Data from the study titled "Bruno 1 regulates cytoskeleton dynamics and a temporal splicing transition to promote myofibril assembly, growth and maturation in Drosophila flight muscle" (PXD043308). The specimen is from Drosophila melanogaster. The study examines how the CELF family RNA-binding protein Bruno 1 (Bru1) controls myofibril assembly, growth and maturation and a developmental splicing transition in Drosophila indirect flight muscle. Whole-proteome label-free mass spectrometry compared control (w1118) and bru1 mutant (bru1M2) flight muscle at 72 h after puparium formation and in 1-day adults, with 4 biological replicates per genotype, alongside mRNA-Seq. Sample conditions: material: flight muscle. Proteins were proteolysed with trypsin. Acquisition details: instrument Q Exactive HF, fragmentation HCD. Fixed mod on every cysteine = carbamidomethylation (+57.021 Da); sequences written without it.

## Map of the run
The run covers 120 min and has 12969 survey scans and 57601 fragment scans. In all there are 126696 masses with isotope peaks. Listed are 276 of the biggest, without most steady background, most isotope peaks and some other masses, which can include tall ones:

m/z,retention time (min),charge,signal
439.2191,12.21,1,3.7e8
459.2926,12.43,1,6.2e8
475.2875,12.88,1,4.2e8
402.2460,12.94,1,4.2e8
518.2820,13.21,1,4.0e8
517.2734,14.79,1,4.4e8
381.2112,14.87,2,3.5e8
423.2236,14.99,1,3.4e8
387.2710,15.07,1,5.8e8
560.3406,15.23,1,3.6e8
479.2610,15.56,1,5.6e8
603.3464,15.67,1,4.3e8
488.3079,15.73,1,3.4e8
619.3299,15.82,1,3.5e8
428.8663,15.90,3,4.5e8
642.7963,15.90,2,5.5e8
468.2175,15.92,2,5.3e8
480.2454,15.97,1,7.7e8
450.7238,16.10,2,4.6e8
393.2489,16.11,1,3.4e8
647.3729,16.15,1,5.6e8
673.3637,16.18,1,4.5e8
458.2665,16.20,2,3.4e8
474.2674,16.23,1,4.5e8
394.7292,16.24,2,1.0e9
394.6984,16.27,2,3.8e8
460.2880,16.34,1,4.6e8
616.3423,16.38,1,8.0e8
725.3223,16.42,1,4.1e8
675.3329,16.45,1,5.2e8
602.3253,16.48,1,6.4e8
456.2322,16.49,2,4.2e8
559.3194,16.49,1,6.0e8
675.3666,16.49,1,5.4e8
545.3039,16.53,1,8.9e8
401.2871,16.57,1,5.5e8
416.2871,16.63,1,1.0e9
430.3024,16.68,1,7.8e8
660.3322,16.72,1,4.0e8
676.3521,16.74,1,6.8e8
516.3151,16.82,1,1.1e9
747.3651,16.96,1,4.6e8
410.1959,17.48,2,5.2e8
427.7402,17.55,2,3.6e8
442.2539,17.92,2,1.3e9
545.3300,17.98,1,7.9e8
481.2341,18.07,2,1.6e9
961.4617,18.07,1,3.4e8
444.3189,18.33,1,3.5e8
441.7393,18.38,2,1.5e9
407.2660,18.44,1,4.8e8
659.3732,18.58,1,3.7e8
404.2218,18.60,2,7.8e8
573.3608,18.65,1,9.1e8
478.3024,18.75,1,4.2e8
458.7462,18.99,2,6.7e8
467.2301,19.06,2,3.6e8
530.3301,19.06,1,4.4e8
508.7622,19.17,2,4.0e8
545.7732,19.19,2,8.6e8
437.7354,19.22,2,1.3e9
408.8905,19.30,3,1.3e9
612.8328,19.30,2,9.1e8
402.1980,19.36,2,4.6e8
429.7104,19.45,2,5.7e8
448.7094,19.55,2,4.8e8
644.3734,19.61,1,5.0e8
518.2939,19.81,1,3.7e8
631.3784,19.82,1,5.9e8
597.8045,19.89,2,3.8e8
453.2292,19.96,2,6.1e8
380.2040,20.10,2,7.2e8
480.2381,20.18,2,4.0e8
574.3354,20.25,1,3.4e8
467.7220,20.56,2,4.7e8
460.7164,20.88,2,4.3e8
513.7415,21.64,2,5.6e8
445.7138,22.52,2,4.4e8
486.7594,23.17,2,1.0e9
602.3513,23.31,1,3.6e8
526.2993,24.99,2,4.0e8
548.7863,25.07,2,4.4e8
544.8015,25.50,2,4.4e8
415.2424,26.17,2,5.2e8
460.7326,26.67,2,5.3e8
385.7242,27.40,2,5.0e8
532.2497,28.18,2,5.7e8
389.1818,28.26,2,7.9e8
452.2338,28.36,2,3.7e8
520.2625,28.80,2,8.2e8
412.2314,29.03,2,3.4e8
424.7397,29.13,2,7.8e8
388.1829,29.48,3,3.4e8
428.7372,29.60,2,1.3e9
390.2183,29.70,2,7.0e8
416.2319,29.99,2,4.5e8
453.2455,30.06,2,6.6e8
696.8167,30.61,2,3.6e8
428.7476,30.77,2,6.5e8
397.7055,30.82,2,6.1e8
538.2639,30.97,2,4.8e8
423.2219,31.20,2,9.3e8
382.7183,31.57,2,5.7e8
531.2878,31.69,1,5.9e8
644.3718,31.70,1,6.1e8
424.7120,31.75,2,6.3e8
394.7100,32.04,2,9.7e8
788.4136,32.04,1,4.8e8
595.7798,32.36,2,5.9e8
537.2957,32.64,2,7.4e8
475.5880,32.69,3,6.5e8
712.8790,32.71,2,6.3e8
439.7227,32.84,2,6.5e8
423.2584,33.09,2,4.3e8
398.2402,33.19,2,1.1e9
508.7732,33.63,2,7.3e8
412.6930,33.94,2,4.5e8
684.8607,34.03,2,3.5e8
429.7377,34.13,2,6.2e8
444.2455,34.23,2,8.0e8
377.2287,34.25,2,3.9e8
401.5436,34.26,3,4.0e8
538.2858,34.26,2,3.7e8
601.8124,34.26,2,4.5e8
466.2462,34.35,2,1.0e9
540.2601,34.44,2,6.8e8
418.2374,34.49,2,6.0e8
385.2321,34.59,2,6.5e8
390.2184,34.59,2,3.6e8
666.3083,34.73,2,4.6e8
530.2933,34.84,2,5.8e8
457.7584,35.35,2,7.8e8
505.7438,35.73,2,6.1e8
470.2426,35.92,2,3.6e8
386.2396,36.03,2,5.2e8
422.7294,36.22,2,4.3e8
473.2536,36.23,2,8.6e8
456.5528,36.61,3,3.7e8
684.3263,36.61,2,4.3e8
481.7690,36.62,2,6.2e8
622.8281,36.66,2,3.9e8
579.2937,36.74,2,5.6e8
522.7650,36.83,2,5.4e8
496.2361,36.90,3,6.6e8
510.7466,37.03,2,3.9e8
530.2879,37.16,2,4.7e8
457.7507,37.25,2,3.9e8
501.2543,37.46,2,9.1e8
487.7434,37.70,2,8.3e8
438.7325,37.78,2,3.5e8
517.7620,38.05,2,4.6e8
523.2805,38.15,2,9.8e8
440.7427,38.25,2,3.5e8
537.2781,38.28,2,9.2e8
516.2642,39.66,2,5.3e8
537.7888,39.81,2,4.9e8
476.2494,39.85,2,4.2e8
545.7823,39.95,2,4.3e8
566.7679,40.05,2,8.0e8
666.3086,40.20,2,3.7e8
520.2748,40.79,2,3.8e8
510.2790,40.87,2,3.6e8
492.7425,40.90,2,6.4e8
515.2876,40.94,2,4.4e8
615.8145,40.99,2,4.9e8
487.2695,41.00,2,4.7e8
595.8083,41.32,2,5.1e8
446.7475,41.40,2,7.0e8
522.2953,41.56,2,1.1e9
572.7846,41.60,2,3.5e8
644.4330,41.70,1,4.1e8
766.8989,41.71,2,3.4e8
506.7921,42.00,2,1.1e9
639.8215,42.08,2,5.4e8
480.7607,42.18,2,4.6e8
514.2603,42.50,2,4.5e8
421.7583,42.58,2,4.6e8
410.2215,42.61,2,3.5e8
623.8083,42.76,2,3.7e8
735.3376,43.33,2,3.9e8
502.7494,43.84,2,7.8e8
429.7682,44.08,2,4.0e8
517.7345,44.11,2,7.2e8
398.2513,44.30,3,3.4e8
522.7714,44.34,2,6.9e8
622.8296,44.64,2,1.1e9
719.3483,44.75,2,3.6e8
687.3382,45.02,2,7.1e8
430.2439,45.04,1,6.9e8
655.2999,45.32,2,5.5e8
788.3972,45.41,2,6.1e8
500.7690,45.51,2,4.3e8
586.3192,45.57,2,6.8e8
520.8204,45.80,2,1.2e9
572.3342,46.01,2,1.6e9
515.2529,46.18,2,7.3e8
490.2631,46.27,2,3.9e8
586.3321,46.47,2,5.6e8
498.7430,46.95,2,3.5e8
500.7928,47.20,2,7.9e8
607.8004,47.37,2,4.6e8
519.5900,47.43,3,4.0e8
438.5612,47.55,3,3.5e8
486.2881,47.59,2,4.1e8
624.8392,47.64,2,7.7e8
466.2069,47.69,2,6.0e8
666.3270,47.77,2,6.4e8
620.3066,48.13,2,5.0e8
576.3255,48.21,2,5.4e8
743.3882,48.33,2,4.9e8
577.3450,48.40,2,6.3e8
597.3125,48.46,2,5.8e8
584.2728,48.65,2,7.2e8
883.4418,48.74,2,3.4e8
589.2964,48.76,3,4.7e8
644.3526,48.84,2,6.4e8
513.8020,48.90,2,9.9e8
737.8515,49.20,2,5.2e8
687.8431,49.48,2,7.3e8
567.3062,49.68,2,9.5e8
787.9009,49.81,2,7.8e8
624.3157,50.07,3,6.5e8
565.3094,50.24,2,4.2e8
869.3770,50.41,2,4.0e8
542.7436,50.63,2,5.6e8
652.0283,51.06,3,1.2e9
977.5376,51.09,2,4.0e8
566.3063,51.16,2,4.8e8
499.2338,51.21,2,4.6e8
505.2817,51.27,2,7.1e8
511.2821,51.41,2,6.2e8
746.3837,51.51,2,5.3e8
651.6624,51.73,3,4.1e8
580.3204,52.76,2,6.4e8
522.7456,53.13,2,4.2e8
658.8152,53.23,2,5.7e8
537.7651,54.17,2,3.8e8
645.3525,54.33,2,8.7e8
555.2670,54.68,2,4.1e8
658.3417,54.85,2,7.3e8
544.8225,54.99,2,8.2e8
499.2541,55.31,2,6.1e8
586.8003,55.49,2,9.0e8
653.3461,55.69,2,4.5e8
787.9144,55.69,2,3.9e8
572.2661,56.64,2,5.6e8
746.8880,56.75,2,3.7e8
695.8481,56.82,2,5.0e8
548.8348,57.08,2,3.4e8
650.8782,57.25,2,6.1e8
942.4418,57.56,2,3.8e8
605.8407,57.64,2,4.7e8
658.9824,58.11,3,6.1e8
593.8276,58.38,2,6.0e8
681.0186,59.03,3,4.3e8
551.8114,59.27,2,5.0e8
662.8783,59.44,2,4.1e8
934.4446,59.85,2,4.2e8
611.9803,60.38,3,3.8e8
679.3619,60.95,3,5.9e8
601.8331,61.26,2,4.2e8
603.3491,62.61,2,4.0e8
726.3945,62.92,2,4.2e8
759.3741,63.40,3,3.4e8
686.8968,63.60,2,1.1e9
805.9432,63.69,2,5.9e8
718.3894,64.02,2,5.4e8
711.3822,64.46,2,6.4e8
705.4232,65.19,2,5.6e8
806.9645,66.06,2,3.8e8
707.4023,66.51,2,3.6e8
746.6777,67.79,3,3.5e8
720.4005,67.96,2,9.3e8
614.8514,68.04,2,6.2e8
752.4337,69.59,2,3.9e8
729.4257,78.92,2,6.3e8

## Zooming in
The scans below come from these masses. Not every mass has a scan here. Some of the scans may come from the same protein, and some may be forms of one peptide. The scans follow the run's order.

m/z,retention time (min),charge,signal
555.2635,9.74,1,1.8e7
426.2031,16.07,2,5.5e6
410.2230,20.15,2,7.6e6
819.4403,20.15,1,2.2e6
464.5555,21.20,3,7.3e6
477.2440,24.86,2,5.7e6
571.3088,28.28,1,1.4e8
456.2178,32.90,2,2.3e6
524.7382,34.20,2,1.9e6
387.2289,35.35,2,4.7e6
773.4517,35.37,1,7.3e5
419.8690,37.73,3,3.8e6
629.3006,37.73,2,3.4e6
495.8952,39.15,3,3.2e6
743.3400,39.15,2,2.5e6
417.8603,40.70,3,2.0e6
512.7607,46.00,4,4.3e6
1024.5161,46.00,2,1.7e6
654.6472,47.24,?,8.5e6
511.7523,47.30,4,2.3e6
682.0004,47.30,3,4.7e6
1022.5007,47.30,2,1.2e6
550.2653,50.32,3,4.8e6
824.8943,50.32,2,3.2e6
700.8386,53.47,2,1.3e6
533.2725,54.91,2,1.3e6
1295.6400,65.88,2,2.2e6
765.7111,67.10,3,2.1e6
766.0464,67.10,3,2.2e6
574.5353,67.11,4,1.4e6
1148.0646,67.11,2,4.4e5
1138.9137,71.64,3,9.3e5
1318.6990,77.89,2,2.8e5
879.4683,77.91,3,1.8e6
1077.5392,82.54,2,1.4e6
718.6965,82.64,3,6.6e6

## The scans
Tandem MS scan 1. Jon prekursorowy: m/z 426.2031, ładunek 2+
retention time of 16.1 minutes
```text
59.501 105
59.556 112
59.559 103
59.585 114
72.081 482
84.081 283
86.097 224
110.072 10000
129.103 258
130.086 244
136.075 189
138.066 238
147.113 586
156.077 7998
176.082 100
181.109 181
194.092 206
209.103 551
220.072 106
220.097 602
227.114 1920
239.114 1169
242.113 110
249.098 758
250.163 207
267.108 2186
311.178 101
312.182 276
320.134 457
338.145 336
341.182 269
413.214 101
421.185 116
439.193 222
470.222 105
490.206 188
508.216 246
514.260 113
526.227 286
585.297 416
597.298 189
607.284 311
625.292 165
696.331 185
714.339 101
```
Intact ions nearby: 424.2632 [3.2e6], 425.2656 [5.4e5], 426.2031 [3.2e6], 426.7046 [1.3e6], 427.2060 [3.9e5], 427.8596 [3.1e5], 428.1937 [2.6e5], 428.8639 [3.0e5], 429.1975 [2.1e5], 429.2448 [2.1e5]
Peak annotations: 72.081 (imm(V)), 110.072 (imm(H)), 138.066 (y1-H2O), 156.077 (y1), 209.103 (y2-H2O), 220.097 (b4 2+), 227.114 (y2), 239.114 (a2), 249.098 (b2-H2O), 267.108 (b2), 320.134 (b3-H2O), 338.145 (b3), 413.214 (y4), 421.185 (b4-H2O), 439.193 (b4), 508.216 (b5-H2O), 514.260 (y5), 526.227 (b5), 585.297 (y6), 597.298 (a6), 607.284 (b6-H2O), 625.292 (b6), 696.331 (b7), 714.339 (y7)
Assignment: HEATSVAH, 99%
Protein: Glycogen debranching enzyme (CG9485-RB, C7LAB1)

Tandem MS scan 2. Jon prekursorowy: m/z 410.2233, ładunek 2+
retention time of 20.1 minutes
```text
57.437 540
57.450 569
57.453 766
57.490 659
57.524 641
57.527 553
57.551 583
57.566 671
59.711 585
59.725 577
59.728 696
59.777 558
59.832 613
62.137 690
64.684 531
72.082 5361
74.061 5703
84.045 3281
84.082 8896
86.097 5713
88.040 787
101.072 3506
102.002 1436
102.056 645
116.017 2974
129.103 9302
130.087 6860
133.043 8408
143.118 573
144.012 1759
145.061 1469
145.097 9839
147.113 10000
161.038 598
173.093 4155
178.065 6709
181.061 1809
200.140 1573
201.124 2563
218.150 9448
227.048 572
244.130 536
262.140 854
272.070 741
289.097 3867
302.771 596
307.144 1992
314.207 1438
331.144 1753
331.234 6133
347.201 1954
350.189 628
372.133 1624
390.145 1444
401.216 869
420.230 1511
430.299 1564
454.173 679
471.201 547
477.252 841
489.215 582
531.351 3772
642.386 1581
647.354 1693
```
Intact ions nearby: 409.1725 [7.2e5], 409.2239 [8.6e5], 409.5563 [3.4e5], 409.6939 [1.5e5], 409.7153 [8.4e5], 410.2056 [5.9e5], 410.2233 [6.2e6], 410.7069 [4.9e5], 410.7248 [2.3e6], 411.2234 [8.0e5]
Peak annotations: 72.082 (imm(V)), 74.061 (imm(T)), 84.045 (imm(Q-NH3)), 84.082 (imm(K-NH3)), 86.097 (imm(L/I)), 101.072 (imm(Q)), 129.103 (y1-H2O), 130.087 (y1-NH3), 133.043 (a1), 147.113 (y1), 200.140 (y2-H2O), 201.124 (y2-NH3), 218.150 (y2), 272.070 (b2-NH3), 289.097 (b2), 314.207 (y3-NH3), 331.234 (y3), 372.133 (b3-H2O), 390.145 (b3), 401.216 (precursor-H2O 2+), 430.299 (y4), 471.201 (b4-H2O), 489.215 (b4), 531.351 (y5), 642.386 (y6-NH3)
Assignment: CQTVLAK, 99%
Protein: Glycogen debranching enzyme (CG9485-RB, C7LAB1)

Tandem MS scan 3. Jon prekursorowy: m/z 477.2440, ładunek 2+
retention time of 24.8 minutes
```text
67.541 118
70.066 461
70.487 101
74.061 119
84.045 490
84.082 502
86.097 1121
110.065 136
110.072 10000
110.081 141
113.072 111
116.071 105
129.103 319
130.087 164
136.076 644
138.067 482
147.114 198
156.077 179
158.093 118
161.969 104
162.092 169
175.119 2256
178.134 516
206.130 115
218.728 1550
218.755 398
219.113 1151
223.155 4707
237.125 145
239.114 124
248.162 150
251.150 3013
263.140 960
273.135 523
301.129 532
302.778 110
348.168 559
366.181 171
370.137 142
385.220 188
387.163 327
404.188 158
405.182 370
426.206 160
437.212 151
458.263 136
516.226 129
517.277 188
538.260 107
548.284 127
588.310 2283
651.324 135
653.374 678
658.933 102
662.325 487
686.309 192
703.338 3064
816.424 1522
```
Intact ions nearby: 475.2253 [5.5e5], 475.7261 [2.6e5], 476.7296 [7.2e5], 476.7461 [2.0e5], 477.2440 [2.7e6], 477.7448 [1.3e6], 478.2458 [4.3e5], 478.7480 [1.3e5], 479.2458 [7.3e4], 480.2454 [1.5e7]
Peak annotations: 86.097 (imm(L/I)), 110.072 (imm(H)), 158.093 (y1-NH3), 175.119 (y1), 219.113 (b4 2+), 223.155 (a2), 251.150 (b2), 348.168 (b3-H2O), 366.181 (b3), 387.163 (y3-NH3), 404.188 (y3), 437.212 (b4), 517.277 (y4), 588.310 (y5), 686.309 (y6-NH3), 703.338 (y6), 816.424 (y7)
Assignment: HLDALNDR, 99%
Protein: Glycogen debranching enzyme (CG9485-RB, C7LAB1)

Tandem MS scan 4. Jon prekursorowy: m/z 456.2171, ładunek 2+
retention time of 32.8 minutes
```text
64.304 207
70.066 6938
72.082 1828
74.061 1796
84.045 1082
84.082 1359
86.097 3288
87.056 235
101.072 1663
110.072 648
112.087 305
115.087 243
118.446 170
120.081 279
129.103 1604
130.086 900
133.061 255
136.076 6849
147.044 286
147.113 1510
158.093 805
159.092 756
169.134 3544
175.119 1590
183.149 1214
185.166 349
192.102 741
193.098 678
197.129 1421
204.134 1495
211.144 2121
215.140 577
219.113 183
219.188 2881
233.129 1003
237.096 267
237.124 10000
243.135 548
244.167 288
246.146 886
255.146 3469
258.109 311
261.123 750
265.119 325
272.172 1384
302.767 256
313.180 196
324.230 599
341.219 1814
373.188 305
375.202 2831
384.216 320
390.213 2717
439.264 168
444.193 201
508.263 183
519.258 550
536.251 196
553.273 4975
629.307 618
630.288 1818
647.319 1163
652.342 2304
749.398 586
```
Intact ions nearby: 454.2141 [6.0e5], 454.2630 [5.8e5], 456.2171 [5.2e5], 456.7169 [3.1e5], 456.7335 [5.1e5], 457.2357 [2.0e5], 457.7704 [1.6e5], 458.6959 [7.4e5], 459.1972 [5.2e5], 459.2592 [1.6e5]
Peak annotations: 74.061 (a1), 84.045 (imm(E-H2O)), 84.082 (imm(K-NH3)), 101.072 (imm(Q)), 129.103 (y1-H2O), 130.086 (y1-NH3), 136.076 (imm(Y)), 147.113 (y1), 159.092 (imm(W)), 204.134 (y2), 237.124 (a2), 265.119 (b2), 373.188 (y3-NH3), 390.213 (y3), 519.258 (y4), 629.307 (y5-H2O), 630.288 (y5-NH3), 647.319 (y5)
Assignment: TYQEWGK, 99%
Protein: Glycogen debranching enzyme (CG9485-RB, C7LAB1)

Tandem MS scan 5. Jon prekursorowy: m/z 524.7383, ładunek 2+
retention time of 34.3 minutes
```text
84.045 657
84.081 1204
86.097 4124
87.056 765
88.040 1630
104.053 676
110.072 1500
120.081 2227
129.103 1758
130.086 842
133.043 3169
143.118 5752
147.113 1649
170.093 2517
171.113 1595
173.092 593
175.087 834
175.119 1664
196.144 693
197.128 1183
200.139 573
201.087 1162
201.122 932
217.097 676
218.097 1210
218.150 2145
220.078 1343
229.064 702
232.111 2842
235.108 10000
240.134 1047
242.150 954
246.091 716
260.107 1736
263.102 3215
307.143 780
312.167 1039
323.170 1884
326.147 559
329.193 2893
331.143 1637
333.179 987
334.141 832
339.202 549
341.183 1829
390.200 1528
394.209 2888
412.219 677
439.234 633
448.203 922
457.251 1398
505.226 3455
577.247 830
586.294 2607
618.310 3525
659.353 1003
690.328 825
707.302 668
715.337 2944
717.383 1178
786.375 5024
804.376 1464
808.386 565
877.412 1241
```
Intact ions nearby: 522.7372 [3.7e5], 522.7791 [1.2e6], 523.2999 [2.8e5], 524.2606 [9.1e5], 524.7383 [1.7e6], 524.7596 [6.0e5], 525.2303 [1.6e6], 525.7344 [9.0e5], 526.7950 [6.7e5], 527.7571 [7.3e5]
Peak annotations: 84.045 (imm(E-H2O)), 88.040 (a1), 120.081 (imm(F)), 175.119 (y1), 235.108 (a2), 263.102 (b2), 312.167 (y3-NH3), 329.193 (y3), 334.141 (b3), 457.251 (y4), 586.294 (y5), 715.337 (y6), 786.375 (y7)
Assignment: DFAEEQPGR, 99%
Protein: Glycogen debranching enzyme (CG9485-RB, C7LAB1)

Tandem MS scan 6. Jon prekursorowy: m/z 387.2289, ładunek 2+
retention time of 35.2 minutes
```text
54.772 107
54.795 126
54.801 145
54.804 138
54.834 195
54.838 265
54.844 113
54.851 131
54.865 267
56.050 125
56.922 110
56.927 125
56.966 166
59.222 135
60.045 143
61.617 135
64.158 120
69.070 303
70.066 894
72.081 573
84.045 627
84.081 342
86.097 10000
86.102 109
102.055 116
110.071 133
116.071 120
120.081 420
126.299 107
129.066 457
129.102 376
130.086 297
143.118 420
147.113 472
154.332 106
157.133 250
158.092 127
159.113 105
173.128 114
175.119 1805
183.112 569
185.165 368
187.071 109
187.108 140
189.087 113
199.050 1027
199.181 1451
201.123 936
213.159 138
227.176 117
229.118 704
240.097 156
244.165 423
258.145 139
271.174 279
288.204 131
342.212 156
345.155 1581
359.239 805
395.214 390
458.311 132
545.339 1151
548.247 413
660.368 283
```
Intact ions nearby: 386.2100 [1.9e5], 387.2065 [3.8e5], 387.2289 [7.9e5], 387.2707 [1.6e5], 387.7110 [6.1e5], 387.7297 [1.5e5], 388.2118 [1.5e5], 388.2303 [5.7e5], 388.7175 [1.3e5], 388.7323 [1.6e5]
Peak annotations: 60.045 (imm(S)), 72.081 (imm(V)), 86.097 (imm(L/I)), 158.092 (y1-NH3), 159.113 (int SV-CO), 175.119 (y1), 187.108 (int SV), 201.123 (a2), 229.118 (b2), 258.145 (int SVA), 271.174 (y2-NH3), 288.204 (y2), 342.212 (y3-NH3), 359.239 (y3), 458.311 (y4), 545.339 (y5), 660.368 (y6)
Assignment: LDSVAIR, 99%
Protein: Glycogen debranching enzyme (CG9485-RB, C7LAB1)

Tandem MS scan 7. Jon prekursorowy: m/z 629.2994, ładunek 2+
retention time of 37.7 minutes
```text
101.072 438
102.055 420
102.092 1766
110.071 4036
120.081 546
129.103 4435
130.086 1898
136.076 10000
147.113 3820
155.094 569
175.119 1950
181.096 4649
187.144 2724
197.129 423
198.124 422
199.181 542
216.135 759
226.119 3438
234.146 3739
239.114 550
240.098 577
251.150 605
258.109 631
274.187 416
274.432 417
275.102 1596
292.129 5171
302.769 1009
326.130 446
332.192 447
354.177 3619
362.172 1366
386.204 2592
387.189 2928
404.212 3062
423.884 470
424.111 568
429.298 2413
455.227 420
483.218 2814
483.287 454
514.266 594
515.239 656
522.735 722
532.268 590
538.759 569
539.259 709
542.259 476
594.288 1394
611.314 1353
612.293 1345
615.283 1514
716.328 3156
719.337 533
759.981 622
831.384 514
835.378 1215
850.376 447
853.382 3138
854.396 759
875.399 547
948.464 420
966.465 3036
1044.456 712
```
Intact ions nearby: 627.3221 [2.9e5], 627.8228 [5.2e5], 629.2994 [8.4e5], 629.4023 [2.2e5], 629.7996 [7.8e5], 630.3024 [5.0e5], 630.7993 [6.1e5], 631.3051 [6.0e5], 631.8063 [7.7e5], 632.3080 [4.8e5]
Peak annotations: 101.072 (imm(Q)), 110.071 (imm(H)), 129.103 (y1-H2O), 130.086 (y1-NH3), 136.076 (imm(Y)), 147.113 (y1), 216.135 (y2-H2O), 234.146 (y2), 239.114 (int HT), 251.150 (int LH), 275.102 (b2-NH3), 292.129 (b2), 538.759 (y9-H2O 2+), 539.259 (y9-NH3 2+), 615.283 (y5), 716.328 (y6), 835.378 (y7-H2O), 853.382 (y7), 875.399 (b7-H2O), 948.464 (y8-H2O), 966.465 (y8)
Assignment: YQLHTSYMSK, 99%
Protein: Glycogen debranching enzyme (CG9485-RB, C7LAB1)

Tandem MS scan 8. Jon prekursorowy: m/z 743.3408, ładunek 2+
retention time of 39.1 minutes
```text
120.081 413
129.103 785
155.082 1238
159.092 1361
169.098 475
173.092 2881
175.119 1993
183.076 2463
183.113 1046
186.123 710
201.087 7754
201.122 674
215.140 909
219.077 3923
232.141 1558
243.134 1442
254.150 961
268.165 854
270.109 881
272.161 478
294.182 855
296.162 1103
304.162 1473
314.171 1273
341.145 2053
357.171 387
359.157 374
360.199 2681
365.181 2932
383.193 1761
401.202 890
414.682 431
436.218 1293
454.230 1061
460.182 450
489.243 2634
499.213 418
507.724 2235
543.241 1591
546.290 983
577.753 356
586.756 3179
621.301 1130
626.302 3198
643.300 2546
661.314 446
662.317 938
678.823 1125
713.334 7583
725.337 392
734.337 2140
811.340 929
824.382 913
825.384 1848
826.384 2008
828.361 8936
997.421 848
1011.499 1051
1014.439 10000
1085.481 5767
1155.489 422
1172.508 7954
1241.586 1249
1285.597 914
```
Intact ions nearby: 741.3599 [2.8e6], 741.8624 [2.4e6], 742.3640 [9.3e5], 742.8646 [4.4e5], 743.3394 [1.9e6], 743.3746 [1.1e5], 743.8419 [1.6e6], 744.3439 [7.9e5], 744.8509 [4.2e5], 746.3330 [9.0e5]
Peak annotations: 159.092 (imm(W)), 173.092 (a2), 175.119 (y1), 183.076 (b2-H2O), 183.113 (int LS-H2O), 201.087 (b2), 201.122 (int LS), 232.141 (y2), 254.150 (int ALS-H2O), 272.161 (int ALS), 296.162 (b3-H2O), 314.171 (b3), 357.171 (y6 2+), 360.199 (y3), 383.193 (b4-H2O), 401.202 (b4), 414.682 (y7 2+), 454.230 (b5-H2O), 460.182 (int SAWD), 489.243 (y4), 507.724 (y8 2+), 543.241 (y9 2+), 577.753 (y10-H2O 2+), 586.756 (y10 2+), 626.302 (y5), 643.300 (y11 2+), 678.823 (y12 2+), 713.334 (y6), 734.337 (precursor-H2O 2+), 811.340 (y7-NH3), 828.361 (y7), 1014.439 (y8), 1085.481 (y9), 1155.489 (y10-NH3), 1172.508 (y10), 1285.597 (y11)
Assignment: EALSAWDSHEQGR, 99%
Protein: Glycogen debranching enzyme (CG9485-RB, C7LAB1)

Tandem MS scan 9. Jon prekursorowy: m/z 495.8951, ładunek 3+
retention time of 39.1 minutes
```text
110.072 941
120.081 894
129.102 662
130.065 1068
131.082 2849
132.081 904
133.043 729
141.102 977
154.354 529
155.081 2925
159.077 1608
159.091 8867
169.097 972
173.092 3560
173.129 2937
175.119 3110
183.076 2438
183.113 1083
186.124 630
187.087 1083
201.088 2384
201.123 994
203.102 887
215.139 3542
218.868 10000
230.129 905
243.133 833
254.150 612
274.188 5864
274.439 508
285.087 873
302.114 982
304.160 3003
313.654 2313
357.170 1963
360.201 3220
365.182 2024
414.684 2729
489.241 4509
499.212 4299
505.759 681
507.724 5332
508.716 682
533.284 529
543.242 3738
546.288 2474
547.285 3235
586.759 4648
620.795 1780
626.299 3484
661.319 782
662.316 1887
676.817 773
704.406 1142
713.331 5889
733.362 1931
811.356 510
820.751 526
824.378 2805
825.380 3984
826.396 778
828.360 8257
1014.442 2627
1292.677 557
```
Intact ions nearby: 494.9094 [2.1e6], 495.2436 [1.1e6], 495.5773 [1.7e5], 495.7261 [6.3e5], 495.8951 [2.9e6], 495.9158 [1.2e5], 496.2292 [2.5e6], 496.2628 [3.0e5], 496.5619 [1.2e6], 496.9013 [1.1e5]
The same neutral mass as scan 8, at another charge and at about the same time. The peaks in common include that scan's y6, y6 2+, y7, y7 2+, y8, y8 2+, y9 2+ and y10 2+.
Peak annotations: 110.072 (imm(H)), 131.082 (int SA-CO), 159.077 (int SA), 159.091 (imm(W)), 173.092 (a2), 173.129 (int LS-CO), 175.119 (y1), 183.076 (b2-H2O), 183.113 (int LS-H2O), 201.088 (b2), 201.123 (int LS), 302.114 (int WD), 313.654 (y5 2+), 357.170 (y6 2+), 360.201 (y3), 414.684 (y7 2+), 489.241 (y4), 499.212 (y8-NH3 2+), 507.724 (y8 2+), 543.242 (y9 2+), 586.759 (y10 2+), 626.299 (y5), 713.331 (y6), 828.360 (y7), 1014.442 (y8)
Assignment: EALSAWDSHEQGR, 99%
Protein: Glycogen debranching enzyme (CG9485-RB, C7LAB1)

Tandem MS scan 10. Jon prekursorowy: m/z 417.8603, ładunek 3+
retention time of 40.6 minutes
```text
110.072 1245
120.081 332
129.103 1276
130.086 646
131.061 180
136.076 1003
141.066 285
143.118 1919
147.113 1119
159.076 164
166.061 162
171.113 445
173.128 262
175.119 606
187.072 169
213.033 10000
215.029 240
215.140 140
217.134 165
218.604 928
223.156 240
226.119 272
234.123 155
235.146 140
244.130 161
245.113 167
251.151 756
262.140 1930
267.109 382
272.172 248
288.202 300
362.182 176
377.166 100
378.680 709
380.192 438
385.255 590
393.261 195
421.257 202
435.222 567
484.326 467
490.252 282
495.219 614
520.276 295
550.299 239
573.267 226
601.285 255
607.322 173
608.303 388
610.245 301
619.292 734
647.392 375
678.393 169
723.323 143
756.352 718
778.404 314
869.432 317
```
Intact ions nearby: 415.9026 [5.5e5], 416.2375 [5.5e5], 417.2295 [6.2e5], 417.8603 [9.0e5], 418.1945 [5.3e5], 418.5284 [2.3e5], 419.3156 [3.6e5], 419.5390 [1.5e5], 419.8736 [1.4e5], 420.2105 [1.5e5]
Peak annotations: -
Assignment: no peptide assigned

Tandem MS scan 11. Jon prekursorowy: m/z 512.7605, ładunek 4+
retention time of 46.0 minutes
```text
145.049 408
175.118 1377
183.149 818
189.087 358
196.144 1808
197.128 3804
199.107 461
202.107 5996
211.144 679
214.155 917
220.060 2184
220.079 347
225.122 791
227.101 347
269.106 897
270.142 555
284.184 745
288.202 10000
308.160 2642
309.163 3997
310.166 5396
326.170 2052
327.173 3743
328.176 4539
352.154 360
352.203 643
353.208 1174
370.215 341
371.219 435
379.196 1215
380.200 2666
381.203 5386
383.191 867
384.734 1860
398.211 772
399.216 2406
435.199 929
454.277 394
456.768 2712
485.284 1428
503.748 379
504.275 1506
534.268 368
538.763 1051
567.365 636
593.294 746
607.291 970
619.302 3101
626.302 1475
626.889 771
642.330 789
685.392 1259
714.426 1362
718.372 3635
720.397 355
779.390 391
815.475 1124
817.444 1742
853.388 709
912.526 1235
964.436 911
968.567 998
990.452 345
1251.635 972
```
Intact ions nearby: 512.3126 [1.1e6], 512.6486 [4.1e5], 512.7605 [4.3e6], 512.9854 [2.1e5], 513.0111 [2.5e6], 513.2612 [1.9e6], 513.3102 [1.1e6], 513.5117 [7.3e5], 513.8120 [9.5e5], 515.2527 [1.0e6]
Peak annotations: 175.118 (y1), 214.155 (a2), 225.122 (b2-NH3), 288.202 (y2), 326.170 (b3-NH3), 435.199 (int HPEA), 504.275 (y4), 534.268 (int PEAHV), 538.763 (b10-H2O 2+), 607.291 (b11-H2O 2+), 619.302 (y5), 642.330 (b6-H2O), 718.372 (y6), 779.390 (b7-H2O), 817.444 (y7), 1251.635 (y11)
Assignment: QITSVMHPEAHVVDTDIR, 90%
Protein: Glycogen debranching enzyme (CG9485-RB, C7LAB1)
Apparently also in the isolation window: IPTFILHGK (2+), giving 211.144 (b2), 454.277 (y4), 714.426 (y6), 815.475 (y7), 912.526 (y8)

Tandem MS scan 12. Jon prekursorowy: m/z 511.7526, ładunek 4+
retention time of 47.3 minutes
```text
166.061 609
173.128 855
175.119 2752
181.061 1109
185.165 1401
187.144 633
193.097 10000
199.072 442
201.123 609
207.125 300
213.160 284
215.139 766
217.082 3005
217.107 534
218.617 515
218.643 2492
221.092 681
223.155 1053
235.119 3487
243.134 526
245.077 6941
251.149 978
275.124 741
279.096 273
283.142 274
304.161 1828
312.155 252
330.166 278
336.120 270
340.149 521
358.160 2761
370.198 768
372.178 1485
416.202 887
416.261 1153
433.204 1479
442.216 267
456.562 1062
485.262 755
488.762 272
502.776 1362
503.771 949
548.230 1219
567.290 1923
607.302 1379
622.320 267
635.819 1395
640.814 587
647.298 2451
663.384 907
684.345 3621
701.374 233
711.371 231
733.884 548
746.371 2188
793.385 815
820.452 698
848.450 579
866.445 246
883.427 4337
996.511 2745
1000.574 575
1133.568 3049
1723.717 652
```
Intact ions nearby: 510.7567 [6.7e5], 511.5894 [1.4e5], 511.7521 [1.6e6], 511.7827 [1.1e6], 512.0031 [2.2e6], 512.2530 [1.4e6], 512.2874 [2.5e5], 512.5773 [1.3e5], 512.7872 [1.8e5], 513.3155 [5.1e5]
Peak annotations: 175.119 (y1), 185.165 (int LV-CO), 193.097 (a2), 207.125 (int PH-CO), 213.160 (int LV), 215.139 (int EL-CO), 217.082 (int DE-CO), 217.107 (y3 2+), 221.092 (b2), 223.155 (int HI-CO), 235.119 (int PH), 243.134 (int EL), 245.077 (int DE), 251.149 (int HI), 275.124 (int HH), 279.096 (int YD), 304.161 (y2), 336.120 (b3), 340.149 (int DEL-H2O), 358.160 (int DEL), 372.178 (int PHH), 433.204 (y3), 442.216 (y7 2+), 456.562 (y11 3+), 485.262 (int PHHI), 548.230 (y4), 567.290 (y9 2+), 622.320 (int PHHIH), 635.819 (y10 2+), 640.814 (b11-H2O 2+), 647.298 (y5), 684.345 (y11 2+), 733.884 (y12 2+), 746.371 (y6), 883.427 (y7), 996.511 (y8), 1133.568 (y9)
Assignment: GYDELVPHHIHVVDEER, 99%
Protein: Glycogen debranching enzyme (CG9485-RB, C7LAB1)

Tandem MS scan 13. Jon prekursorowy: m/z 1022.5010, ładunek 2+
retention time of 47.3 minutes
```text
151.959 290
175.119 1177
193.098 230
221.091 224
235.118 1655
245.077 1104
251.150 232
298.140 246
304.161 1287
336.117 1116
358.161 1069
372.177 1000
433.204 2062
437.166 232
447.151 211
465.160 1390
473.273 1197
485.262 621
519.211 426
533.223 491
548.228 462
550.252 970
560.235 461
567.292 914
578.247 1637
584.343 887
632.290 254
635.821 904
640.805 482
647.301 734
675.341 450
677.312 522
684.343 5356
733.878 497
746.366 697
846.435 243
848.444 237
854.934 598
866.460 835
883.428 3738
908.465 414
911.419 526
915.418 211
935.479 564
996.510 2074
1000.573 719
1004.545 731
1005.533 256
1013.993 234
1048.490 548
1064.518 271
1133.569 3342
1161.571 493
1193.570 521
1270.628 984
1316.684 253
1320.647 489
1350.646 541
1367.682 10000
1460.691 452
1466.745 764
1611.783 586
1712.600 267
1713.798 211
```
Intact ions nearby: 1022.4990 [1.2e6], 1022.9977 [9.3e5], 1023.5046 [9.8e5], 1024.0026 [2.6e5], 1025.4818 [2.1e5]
Same neutral mass as scan 12, at another charge and at about the same time. Shared peaks include that scan's y6, y7, y8, y9, y9 2+, y10 2+, y11 2+ and y12 2+.
Peak annotations: 175.119 (y1), 193.098 (a2), 221.091 (b2), 235.118 (int PH), 245.077 (int DE), 251.150 (int HI), 304.161 (y2), 336.117 (b3), 358.161 (int DEL), 372.177 (int PHH), 433.204 (y3), 437.166 (a4), 447.151 (b4-H2O), 465.160 (b4), 485.262 (int PHHI), 548.228 (y4), 550.252 (a5), 560.235 (b5-H2O), 567.292 (y9 2+), 578.247 (b5), 635.821 (y10 2+), 640.805 (b11-H2O 2+), 647.301 (y5), 675.341 (y11-H2O 2+), 677.312 (b6), 684.343 (y11 2+), 733.878 (y12 2+), 746.366 (y6), 846.435 (y14-NH3 2+), 854.934 (y14 2+), 883.428 (y7), 911.419 (b8), 996.510 (y8), 1013.993 (precursor-NH3 2+), 1048.490 (b9), 1133.569 (y9), 1161.571 (b10), 1270.628 (y10), 1350.646 (y11-NH3), 1367.682 (y11), 1466.745 (y12), 1611.783 (b14)
Assignment: GYDELVPHHIHVVDEER, 99%
Protein: Glycogen debranching enzyme (CG9485-RB, C7LAB1)

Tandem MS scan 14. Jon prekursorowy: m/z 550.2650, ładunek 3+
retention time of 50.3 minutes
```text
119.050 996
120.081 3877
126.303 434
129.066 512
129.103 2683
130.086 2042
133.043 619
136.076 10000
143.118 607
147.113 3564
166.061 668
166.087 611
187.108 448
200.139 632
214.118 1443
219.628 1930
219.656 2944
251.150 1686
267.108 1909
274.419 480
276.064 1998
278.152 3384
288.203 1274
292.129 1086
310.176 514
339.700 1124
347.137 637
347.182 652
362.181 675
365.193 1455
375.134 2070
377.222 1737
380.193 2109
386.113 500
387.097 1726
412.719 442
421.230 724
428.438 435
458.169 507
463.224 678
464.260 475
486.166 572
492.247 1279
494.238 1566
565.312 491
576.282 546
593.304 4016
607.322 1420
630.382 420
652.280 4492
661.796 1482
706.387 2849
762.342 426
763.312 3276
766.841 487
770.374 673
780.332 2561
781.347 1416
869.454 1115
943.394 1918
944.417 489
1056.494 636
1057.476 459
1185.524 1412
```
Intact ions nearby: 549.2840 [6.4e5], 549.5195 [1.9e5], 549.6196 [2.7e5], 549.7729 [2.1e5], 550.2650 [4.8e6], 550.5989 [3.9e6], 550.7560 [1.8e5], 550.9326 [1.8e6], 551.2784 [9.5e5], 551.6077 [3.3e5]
Peak annotations: 129.103 (y1-H2O), 130.086 (y1-NH3), 133.043 (imm(C(cam))), 136.076 (imm(Y)), 147.113 (y1), 214.118 (b2), 251.150 (int IH), 267.108 (int HE), 276.064 (int CD), 278.152 (y2), 292.129 (int YQ), 310.176 (b3-NH3), 362.181 (int IHE-H2O), 365.193 (int NIH), 375.134 (int CDV), 377.222 (y3), 380.193 (int IHE), 464.260 (b4), 492.247 (y4), 494.238 (int NIHE), 565.312 (a5), 576.282 (b5-NH3), 593.304 (b5), 652.280 (y5), 661.796 (y10 2+), 706.387 (b6), 763.312 (y6-NH3), 766.841 (y12-NH3 2+), 780.332 (y6), 869.454 (b7), 943.394 (y7), 1056.494 (y8), 1185.524 (y9)
Assignment: VNIHELYQCDVMK, 99%
Protein: Glycogen debranching enzyme (CG9485-RB, C7LAB1)

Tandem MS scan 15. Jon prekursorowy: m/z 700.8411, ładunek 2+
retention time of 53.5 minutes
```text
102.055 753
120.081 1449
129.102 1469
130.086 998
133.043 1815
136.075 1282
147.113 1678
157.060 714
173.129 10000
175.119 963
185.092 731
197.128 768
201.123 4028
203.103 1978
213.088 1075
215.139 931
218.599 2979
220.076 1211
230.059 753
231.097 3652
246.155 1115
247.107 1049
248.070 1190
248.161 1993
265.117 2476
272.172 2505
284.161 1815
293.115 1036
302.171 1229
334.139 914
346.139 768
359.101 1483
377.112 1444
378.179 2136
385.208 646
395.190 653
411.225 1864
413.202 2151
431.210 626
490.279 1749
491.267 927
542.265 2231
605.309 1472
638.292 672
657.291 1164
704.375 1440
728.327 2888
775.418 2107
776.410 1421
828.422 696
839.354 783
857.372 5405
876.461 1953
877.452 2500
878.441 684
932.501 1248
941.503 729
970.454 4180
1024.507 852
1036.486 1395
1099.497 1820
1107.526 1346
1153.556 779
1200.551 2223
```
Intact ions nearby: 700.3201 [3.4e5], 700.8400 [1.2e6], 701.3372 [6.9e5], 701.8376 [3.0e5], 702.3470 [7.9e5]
Peak annotations: 102.055 (imm(E)), 129.102 (y1-H2O), 130.086 (y1-NH3), 136.075 (imm(Y)), 147.113 (y1), 173.129 (a2), 197.128 (int LT-H2O), 201.123 (b2), 203.103 (int TE-CO), 213.088 (int TE-H2O), 215.139 (int LT), 231.097 (int TE), 247.107 (int YT-H2O), 248.161 (y2), 265.117 (int YT), 284.161 (b3-H2O), 302.171 (b3), 411.225 (y3), 413.202 (b4-H2O), 431.210 (b4), 542.265 (y4), 657.291 (y5), 728.327 (y6), 839.354 (y7-H2O), 857.372 (y7), 970.454 (y8), 1099.497 (y9), 1200.551 (y10)
Assignment: SLTEIEADMYTK, 90%
Protein: Glycogen debranching enzyme (CG9485-RB, C7LAB1)

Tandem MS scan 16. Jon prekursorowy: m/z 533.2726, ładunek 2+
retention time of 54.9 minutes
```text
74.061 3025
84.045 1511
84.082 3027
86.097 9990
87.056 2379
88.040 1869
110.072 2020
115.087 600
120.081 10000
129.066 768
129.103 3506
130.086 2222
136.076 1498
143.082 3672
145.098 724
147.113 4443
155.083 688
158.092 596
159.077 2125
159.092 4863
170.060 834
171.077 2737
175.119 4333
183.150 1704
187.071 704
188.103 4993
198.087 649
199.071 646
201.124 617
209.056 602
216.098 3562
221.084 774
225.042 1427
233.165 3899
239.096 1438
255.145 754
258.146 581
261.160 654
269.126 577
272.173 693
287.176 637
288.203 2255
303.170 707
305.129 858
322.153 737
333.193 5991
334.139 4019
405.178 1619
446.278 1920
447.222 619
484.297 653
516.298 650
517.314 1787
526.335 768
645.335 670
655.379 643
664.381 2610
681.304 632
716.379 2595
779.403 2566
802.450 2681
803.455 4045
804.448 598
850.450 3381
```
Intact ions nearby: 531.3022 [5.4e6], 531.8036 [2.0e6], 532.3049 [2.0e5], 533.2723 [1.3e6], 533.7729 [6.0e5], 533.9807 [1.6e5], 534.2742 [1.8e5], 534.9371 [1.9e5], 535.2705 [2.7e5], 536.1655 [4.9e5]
Peak annotations: 74.061 (imm(T)), 84.082 (imm(K-NH3)), 86.097 (imm(L/I)), 87.056 (a1), 88.040 (imm(D)), 120.081 (imm(F)), 129.103 (y1-H2O), 130.086 (y1-NH3), 147.113 (y1), 159.077 (int AD-CO), 159.092 (imm(W)), 187.071 (int AD), 188.103 (a2), 198.087 (b2-H2O), 199.071 (b2-NH3), 216.098 (b2), 269.126 (b3-H2O), 333.193 (y2), 334.139 (int ADF), 405.178 (int ADFA), 446.278 (y3), 447.222 (int DFAL), 517.314 (y4), 664.381 (y5), 779.403 (y6), 850.450 (y7)
Assignment: NTADFALWK, 99%
Protein: Cysteine--tRNA ligase (CysRS-m, Q7K3P0)

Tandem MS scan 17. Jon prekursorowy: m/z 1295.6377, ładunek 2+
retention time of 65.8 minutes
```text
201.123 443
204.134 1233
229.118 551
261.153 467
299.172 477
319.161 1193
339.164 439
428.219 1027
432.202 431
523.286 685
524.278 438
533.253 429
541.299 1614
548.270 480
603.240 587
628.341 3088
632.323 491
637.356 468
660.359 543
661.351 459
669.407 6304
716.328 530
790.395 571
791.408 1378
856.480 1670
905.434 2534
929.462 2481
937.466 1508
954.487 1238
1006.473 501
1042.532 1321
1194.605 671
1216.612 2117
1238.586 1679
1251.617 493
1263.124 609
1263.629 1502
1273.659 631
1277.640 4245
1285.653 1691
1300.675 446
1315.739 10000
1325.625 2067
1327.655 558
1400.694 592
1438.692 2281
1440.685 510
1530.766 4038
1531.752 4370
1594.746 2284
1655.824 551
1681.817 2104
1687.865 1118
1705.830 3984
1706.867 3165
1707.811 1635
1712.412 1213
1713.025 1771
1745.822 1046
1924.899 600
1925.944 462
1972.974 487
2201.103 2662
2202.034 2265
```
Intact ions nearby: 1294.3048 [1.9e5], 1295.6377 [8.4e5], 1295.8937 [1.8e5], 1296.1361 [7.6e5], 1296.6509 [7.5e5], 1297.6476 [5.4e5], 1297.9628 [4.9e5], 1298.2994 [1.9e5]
Peak annotations: -
Assignment: unknown

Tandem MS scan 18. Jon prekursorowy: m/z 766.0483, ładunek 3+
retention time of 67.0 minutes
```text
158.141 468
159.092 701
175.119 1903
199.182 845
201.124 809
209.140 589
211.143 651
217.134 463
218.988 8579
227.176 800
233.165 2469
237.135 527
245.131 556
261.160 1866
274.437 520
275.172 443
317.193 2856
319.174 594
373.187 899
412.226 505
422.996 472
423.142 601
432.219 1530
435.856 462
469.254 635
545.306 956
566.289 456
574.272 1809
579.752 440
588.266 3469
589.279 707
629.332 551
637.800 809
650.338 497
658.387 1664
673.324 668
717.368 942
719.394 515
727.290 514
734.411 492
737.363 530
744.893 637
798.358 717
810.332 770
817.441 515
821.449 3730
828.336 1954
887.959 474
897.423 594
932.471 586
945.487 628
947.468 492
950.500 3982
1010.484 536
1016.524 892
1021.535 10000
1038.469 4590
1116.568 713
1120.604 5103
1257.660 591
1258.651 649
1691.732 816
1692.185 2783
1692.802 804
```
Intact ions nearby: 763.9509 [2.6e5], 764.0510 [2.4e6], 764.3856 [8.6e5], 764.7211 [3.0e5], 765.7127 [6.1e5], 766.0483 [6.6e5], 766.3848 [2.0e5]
Peak annotations: 175.119 (y1), 199.182 (int LL-CO), 201.124 (a2), 209.140 (int HV-CO), 211.143 (int PL), 227.176 (int LL), 237.135 (int HV), 317.193 (y3), 432.219 (y4), 545.306 (y5), 579.752 (b10-NH3 2+), 588.266 (b10 2+), 629.332 (y11 2+), 637.800 (b11 2+), 658.387 (y6), 673.324 (b12 2+), 727.290 (b6), 734.411 (y13 2+), 810.332 (b7-H2O), 821.449 (y7), 828.336 (b7), 887.959 (y16-H2O 2+), 932.471 (b16 2+), 950.500 (y8), 1021.535 (y9), 1038.469 (b9), 1120.604 (y10), 1257.660 (y11)
Assignment: LDNCHSTPLHVAEYLLDAAR selected as M+1, 99%
Protein: Glycogen debranching enzyme (CG9485-RB, C7LAB1)

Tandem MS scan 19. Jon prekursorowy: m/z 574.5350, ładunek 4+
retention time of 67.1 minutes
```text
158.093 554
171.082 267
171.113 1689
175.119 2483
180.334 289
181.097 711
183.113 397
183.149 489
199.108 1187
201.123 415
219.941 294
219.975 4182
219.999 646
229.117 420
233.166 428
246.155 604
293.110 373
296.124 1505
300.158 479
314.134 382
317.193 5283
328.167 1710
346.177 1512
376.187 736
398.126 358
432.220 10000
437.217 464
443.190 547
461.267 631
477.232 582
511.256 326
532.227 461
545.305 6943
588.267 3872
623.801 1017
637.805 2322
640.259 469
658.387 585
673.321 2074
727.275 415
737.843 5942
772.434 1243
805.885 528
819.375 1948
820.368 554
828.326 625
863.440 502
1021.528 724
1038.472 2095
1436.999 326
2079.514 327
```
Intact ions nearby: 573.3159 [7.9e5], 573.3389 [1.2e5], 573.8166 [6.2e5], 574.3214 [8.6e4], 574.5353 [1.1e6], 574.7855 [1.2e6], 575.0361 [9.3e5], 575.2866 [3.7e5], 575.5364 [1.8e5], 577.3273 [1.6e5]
Peak annotations: 158.093 (y1-NH3), 171.113 (int VA), 175.119 (y1), 181.097 (int TP-H2O), 199.108 (int TP), 201.123 (a2), 229.117 (b2), 246.155 (y2), 293.110 (int EY), 300.158 (int VAE), 317.193 (y3), 432.220 (y4), 437.217 (int HVAE), 477.232 (int AEYL), 545.305 (y5), 588.267 (b10 2+), 637.805 (b11 2+), 640.259 (b5), 658.387 (y6), 673.321 (b12 2+), 727.275 (b6), 737.843 (b13 2+), 819.375 (b14 2+), 828.326 (b7), 1021.528 (y9), 1038.472 (b9)
Assignment: LDNCHSTPLHVAEYLLDAAR, 99%
Protein: Glycogen debranching enzyme (CG9485-RB, C7LAB1)

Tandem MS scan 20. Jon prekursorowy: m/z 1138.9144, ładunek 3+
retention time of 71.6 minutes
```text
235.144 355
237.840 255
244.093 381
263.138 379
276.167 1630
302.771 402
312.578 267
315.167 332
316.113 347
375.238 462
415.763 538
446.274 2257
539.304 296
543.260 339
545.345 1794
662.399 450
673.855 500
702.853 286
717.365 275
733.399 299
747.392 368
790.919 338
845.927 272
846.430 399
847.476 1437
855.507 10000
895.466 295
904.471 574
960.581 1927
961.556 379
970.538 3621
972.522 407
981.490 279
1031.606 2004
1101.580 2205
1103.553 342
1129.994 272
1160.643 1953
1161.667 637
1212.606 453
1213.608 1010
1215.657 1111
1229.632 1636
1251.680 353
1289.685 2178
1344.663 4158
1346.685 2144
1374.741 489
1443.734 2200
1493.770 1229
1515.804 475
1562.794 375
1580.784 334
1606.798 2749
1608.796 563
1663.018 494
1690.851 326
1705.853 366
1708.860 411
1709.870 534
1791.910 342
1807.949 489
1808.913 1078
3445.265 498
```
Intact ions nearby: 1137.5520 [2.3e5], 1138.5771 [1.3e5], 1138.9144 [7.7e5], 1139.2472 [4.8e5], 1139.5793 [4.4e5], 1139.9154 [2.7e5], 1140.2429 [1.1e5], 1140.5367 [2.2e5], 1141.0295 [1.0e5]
Peak annotations: 235.144 (int VY-CO), 244.093 (int DQ), 263.138 (int VY), 276.167 (y2), 315.167 (int SQV), 316.113 (int EEG), 375.238 (y3), 446.274 (y4), 545.345 (y5), 662.399 (b6), 673.855 (b13 2+), 747.392 (b14 2+), 790.919 (b15 2+), 845.927 (b16-H2O 2+), 846.430 (b16-NH3 2+), 847.476 (b8), 855.507 (y8), 895.466 (b17-H2O 2+), 904.471 (b17 2+), 960.581 (b9), 970.538 (y9), 1031.606 (b10), 1101.580 (y10), 1160.643 (b11), 1212.606 (y11-NH3), 1213.608 (b22-H2O 2+), 1229.632 (y11), 1289.685 (b12), 1344.663 (y12), 1346.685 (b13), 1443.734 (y13), 1493.770 (b14), 1562.794 (b15-H2O), 1580.784 (b15), 1606.798 (y14), 1690.851 (b16-H2O), 1705.853 (y15), 1708.860 (b16), 1709.870 (b16 iso1), 1807.949 (b17)
Assignment: ALNLLHGQLAEEGFSQVYVDQMDPNVVAVTR selected as M+1, 99%
Protein: Glycogen debranching enzyme (CG9485-RB, C7LAB1)

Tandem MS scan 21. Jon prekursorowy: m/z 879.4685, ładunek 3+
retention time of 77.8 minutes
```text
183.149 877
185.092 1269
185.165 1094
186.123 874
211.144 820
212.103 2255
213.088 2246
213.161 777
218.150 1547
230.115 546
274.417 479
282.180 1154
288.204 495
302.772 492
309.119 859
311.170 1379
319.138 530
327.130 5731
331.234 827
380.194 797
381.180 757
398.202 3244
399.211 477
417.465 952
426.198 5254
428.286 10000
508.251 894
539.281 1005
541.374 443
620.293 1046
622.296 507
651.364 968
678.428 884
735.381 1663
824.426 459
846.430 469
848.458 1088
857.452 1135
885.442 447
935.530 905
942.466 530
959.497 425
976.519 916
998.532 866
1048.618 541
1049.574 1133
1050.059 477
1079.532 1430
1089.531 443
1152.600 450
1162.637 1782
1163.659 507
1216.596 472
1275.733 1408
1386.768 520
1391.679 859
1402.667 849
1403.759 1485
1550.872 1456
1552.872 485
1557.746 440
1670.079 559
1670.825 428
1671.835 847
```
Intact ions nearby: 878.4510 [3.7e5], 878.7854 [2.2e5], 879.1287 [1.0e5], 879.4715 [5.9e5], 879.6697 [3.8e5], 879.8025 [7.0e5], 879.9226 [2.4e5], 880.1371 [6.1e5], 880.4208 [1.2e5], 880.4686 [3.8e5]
Peak annotations: 183.149 (int IP-CO), 185.092 (a2), 185.165 (int VI-CO), 211.144 (int IP), 212.103 (int PN), 213.088 (b2), 213.161 (int VI), 218.150 (y2), 230.115 (int TQ), 282.180 (int PLA), 309.119 (b3-H2O), 311.170 (int PNV), 319.138 (int NGF), 327.130 (b3), 331.234 (y3), 380.194 (int EHI), 398.202 (a4), 426.198 (b4), 428.286 (y4), 508.251 (int LQEH), 539.281 (b5), 541.374 (y5), 678.428 (y6), 935.530 (y8), 1048.618 (y9), 1275.733 (y11), 1386.768 (y12-NH3), 1550.872 (y13)
Assignment: DPNVINGFTQFQLNLQEHIPLAK, 99%
Protein: Glycogen debranching enzyme (CG9485-RB, C7LAB1)

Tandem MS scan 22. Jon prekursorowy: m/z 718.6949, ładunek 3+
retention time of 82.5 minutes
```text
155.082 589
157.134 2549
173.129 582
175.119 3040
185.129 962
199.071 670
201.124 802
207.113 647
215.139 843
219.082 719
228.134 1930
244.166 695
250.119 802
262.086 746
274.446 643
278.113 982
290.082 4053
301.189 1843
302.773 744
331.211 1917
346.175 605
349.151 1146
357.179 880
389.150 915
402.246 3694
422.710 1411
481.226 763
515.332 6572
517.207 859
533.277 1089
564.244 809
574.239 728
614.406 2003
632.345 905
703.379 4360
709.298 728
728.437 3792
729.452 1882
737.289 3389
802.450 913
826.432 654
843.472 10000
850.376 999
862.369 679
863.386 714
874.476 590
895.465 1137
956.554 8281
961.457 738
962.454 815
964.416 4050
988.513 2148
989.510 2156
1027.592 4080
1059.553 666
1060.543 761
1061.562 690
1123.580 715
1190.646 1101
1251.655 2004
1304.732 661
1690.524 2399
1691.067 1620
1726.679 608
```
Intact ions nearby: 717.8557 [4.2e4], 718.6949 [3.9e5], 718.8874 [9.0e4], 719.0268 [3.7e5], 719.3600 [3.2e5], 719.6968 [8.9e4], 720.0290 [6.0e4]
Peak annotations: 157.134 (int AI-CO), 175.119 (y1), 185.129 (int AI), 228.134 (int VQ), 250.119 (int NY-CO), 262.086 (a2), 278.113 (int NY), 290.082 (b2), 331.211 (y3), 349.151 (int QGY), 357.179 (int EVQ), 389.150 (b3), 402.246 (y4), 515.332 (y5), 517.207 (b4), 574.239 (b5), 614.406 (y6), 709.298 (a6), 728.437 (y7), 737.289 (b6), 826.432 (y8-NH3), 843.472 (y8), 850.376 (b7), 874.476 (y16-H2O 2+), 956.554 (y9), 964.416 (b8), 988.513 (y18-H2O 2+), 1027.592 (y10), 1190.646 (y11)
Assignment: CEVQGYINYAIDNVLAGVR, 99%
Protein: Glycogen debranching enzyme (CG9485-RB, C7LAB1)

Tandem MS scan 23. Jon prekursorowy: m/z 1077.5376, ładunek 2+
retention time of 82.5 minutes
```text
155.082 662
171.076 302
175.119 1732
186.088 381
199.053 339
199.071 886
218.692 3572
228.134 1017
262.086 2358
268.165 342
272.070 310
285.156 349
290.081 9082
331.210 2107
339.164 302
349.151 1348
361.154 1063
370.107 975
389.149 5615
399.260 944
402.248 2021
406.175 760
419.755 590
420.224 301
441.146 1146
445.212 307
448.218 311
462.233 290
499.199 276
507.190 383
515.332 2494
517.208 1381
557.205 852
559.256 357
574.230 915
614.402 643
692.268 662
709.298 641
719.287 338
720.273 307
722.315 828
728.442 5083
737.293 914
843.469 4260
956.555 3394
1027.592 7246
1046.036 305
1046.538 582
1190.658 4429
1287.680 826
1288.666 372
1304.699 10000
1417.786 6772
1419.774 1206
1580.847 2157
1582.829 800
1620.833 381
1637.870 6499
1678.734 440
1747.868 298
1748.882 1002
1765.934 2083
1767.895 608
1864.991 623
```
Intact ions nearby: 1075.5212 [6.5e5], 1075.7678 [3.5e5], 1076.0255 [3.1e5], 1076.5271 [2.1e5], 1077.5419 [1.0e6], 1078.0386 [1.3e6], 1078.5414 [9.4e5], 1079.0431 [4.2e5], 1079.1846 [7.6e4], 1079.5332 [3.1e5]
Same neutral mass as scan 22, at another charge and at about the same time. Shared peaks include that scan's y4, y5, y6, y7, y8, y9, y10 and y11.
Peak annotations: 175.119 (y1), 186.088 (int QG), 228.134 (int VQ), 262.086 (a2), 272.070 (b2-H2O), 285.156 (int VQG), 290.081 (b2), 331.210 (y3), 349.151 (int QGY), 361.154 (a3), 389.149 (b3), 402.248 (y4), 448.218 (int VQGY), 462.233 (int QGYI), 499.199 (b4-H2O), 515.332 (y5), 517.208 (b4), 557.205 (b5-NH3), 574.230 (b5), 614.402 (y6), 709.298 (a6), 719.287 (b6-H2O), 720.273 (b6-NH3), 728.442 (y7), 737.293 (b6), 843.469 (y8), 956.555 (y9), 1027.592 (y10), 1190.658 (y11), 1287.680 (y12-NH3), 1304.699 (y12), 1417.786 (y13), 1580.847 (y14), 1620.833 (y15-NH3), 1637.870 (y15), 1765.934 (y16), 1864.991 (y17)
Assignment: CEVQGYINYAIDNVLAGVR, 99%
Protein: Glycogen debranching enzyme (CG9485-RB, C7LAB1)

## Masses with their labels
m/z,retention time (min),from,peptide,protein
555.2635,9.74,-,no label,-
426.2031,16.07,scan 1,HEATSVAH,Glycogen debranching enzyme (C7LAB1)
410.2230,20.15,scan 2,CQTVLAK,Glycogen debranching enzyme (C7LAB1)
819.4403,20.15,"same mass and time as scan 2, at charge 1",CQTVLAK,Glycogen debranching enzyme (C7LAB1)
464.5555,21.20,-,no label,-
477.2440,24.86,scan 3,HLDALNDR,Glycogen debranching enzyme (C7LAB1)
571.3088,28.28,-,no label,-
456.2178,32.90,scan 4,TYQEWGK,Glycogen debranching enzyme (C7LAB1)
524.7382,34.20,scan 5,DFAEEQPGR,Glycogen debranching enzyme (C7LAB1)
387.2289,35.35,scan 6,LDSVAIR,Glycogen debranching enzyme (C7LAB1)
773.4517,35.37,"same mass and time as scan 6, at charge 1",LDSVAIR,Glycogen debranching enzyme (C7LAB1)
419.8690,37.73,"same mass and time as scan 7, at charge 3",YQLHTSYMSK,Glycogen debranching enzyme (C7LAB1)
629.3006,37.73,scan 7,YQLHTSYMSK,Glycogen debranching enzyme (C7LAB1)
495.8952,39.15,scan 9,EALSAWDSHEQGR,Glycogen debranching enzyme (C7LAB1)
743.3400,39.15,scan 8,EALSAWDSHEQGR,Glycogen debranching enzyme (C7LAB1)
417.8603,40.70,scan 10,no label,-
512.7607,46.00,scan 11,QITSVMHPEAHVVDTDIR,Glycogen debranching enzyme (C7LAB1)
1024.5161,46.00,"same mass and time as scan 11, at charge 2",QITSVMHPEAHVVDTDIR,Glycogen debranching enzyme (C7LAB1)
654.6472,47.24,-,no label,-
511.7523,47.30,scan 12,GYDELVPHHIHVVDEER,Glycogen debranching enzyme (C7LAB1)
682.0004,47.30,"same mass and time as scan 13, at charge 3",GYDELVPHHIHVVDEER,Glycogen debranching enzyme (C7LAB1)
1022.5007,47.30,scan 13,GYDELVPHHIHVVDEER,Glycogen debranching enzyme (C7LAB1)
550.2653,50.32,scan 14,VNIHELYQCDVMK,Glycogen debranching enzyme (C7LAB1)
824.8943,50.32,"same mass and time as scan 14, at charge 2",VNIHELYQCDVMK,Glycogen debranching enzyme (C7LAB1)
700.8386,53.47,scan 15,SLTEIEADMYTK,Glycogen debranching enzyme (C7LAB1)
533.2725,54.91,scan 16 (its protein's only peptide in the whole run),NTADFALWK,CysRS-m (rests on one peptide)
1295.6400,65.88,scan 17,no label,-
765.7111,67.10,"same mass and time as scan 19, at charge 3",LDNCHSTPLHVAEYLLDAAR,Glycogen debranching enzyme (C7LAB1)
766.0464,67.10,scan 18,LDNCHSTPLHVAEYLLDAAR selected as M+1,Glycogen debranching enzyme (C7LAB1)
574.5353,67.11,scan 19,LDNCHSTPLHVAEYLLDAAR,Glycogen debranching enzyme (C7LAB1)
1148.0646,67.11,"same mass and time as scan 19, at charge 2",LDNCHSTPLHVAEYLLDAAR,Glycogen debranching enzyme (C7LAB1)
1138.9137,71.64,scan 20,ALNLLHGQLAEEGFSQVYVDQMDPNVVAVTR selected as M+1,Glycogen debranching enzyme (C7LAB1)
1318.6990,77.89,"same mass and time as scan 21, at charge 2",DPNVINGFTQFQLNLQEHIPLAK,Glycogen debranching enzyme (C7LAB1)
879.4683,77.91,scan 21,DPNVINGFTQFQLNLQEHIPLAK,Glycogen debranching enzyme (C7LAB1)
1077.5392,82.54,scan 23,CEVQGYINYAIDNVLAGVR,Glycogen debranching enzyme (C7LAB1)
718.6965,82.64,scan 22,CEVQGYINYAIDNVLAGVR,Glycogen debranching enzyme (C7LAB1)

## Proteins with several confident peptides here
- Scans 1, 2, 3, 4, 5, 6, 7, 8, 9, 11, 12, 13, 14, 15, 18, 19, 20, 21, 22 and 23: 16 peptides of Glycogen debranching enzyme (CG9485-RB, C7LAB1). These scans cover residues 64-70, 175-192, 250-256, 408-430, 505-512, 515-533, 567-578, 599-607, 657-676, 711-723, 743-750, 791-814, 828-858 and 922-944 of its 1640 residues.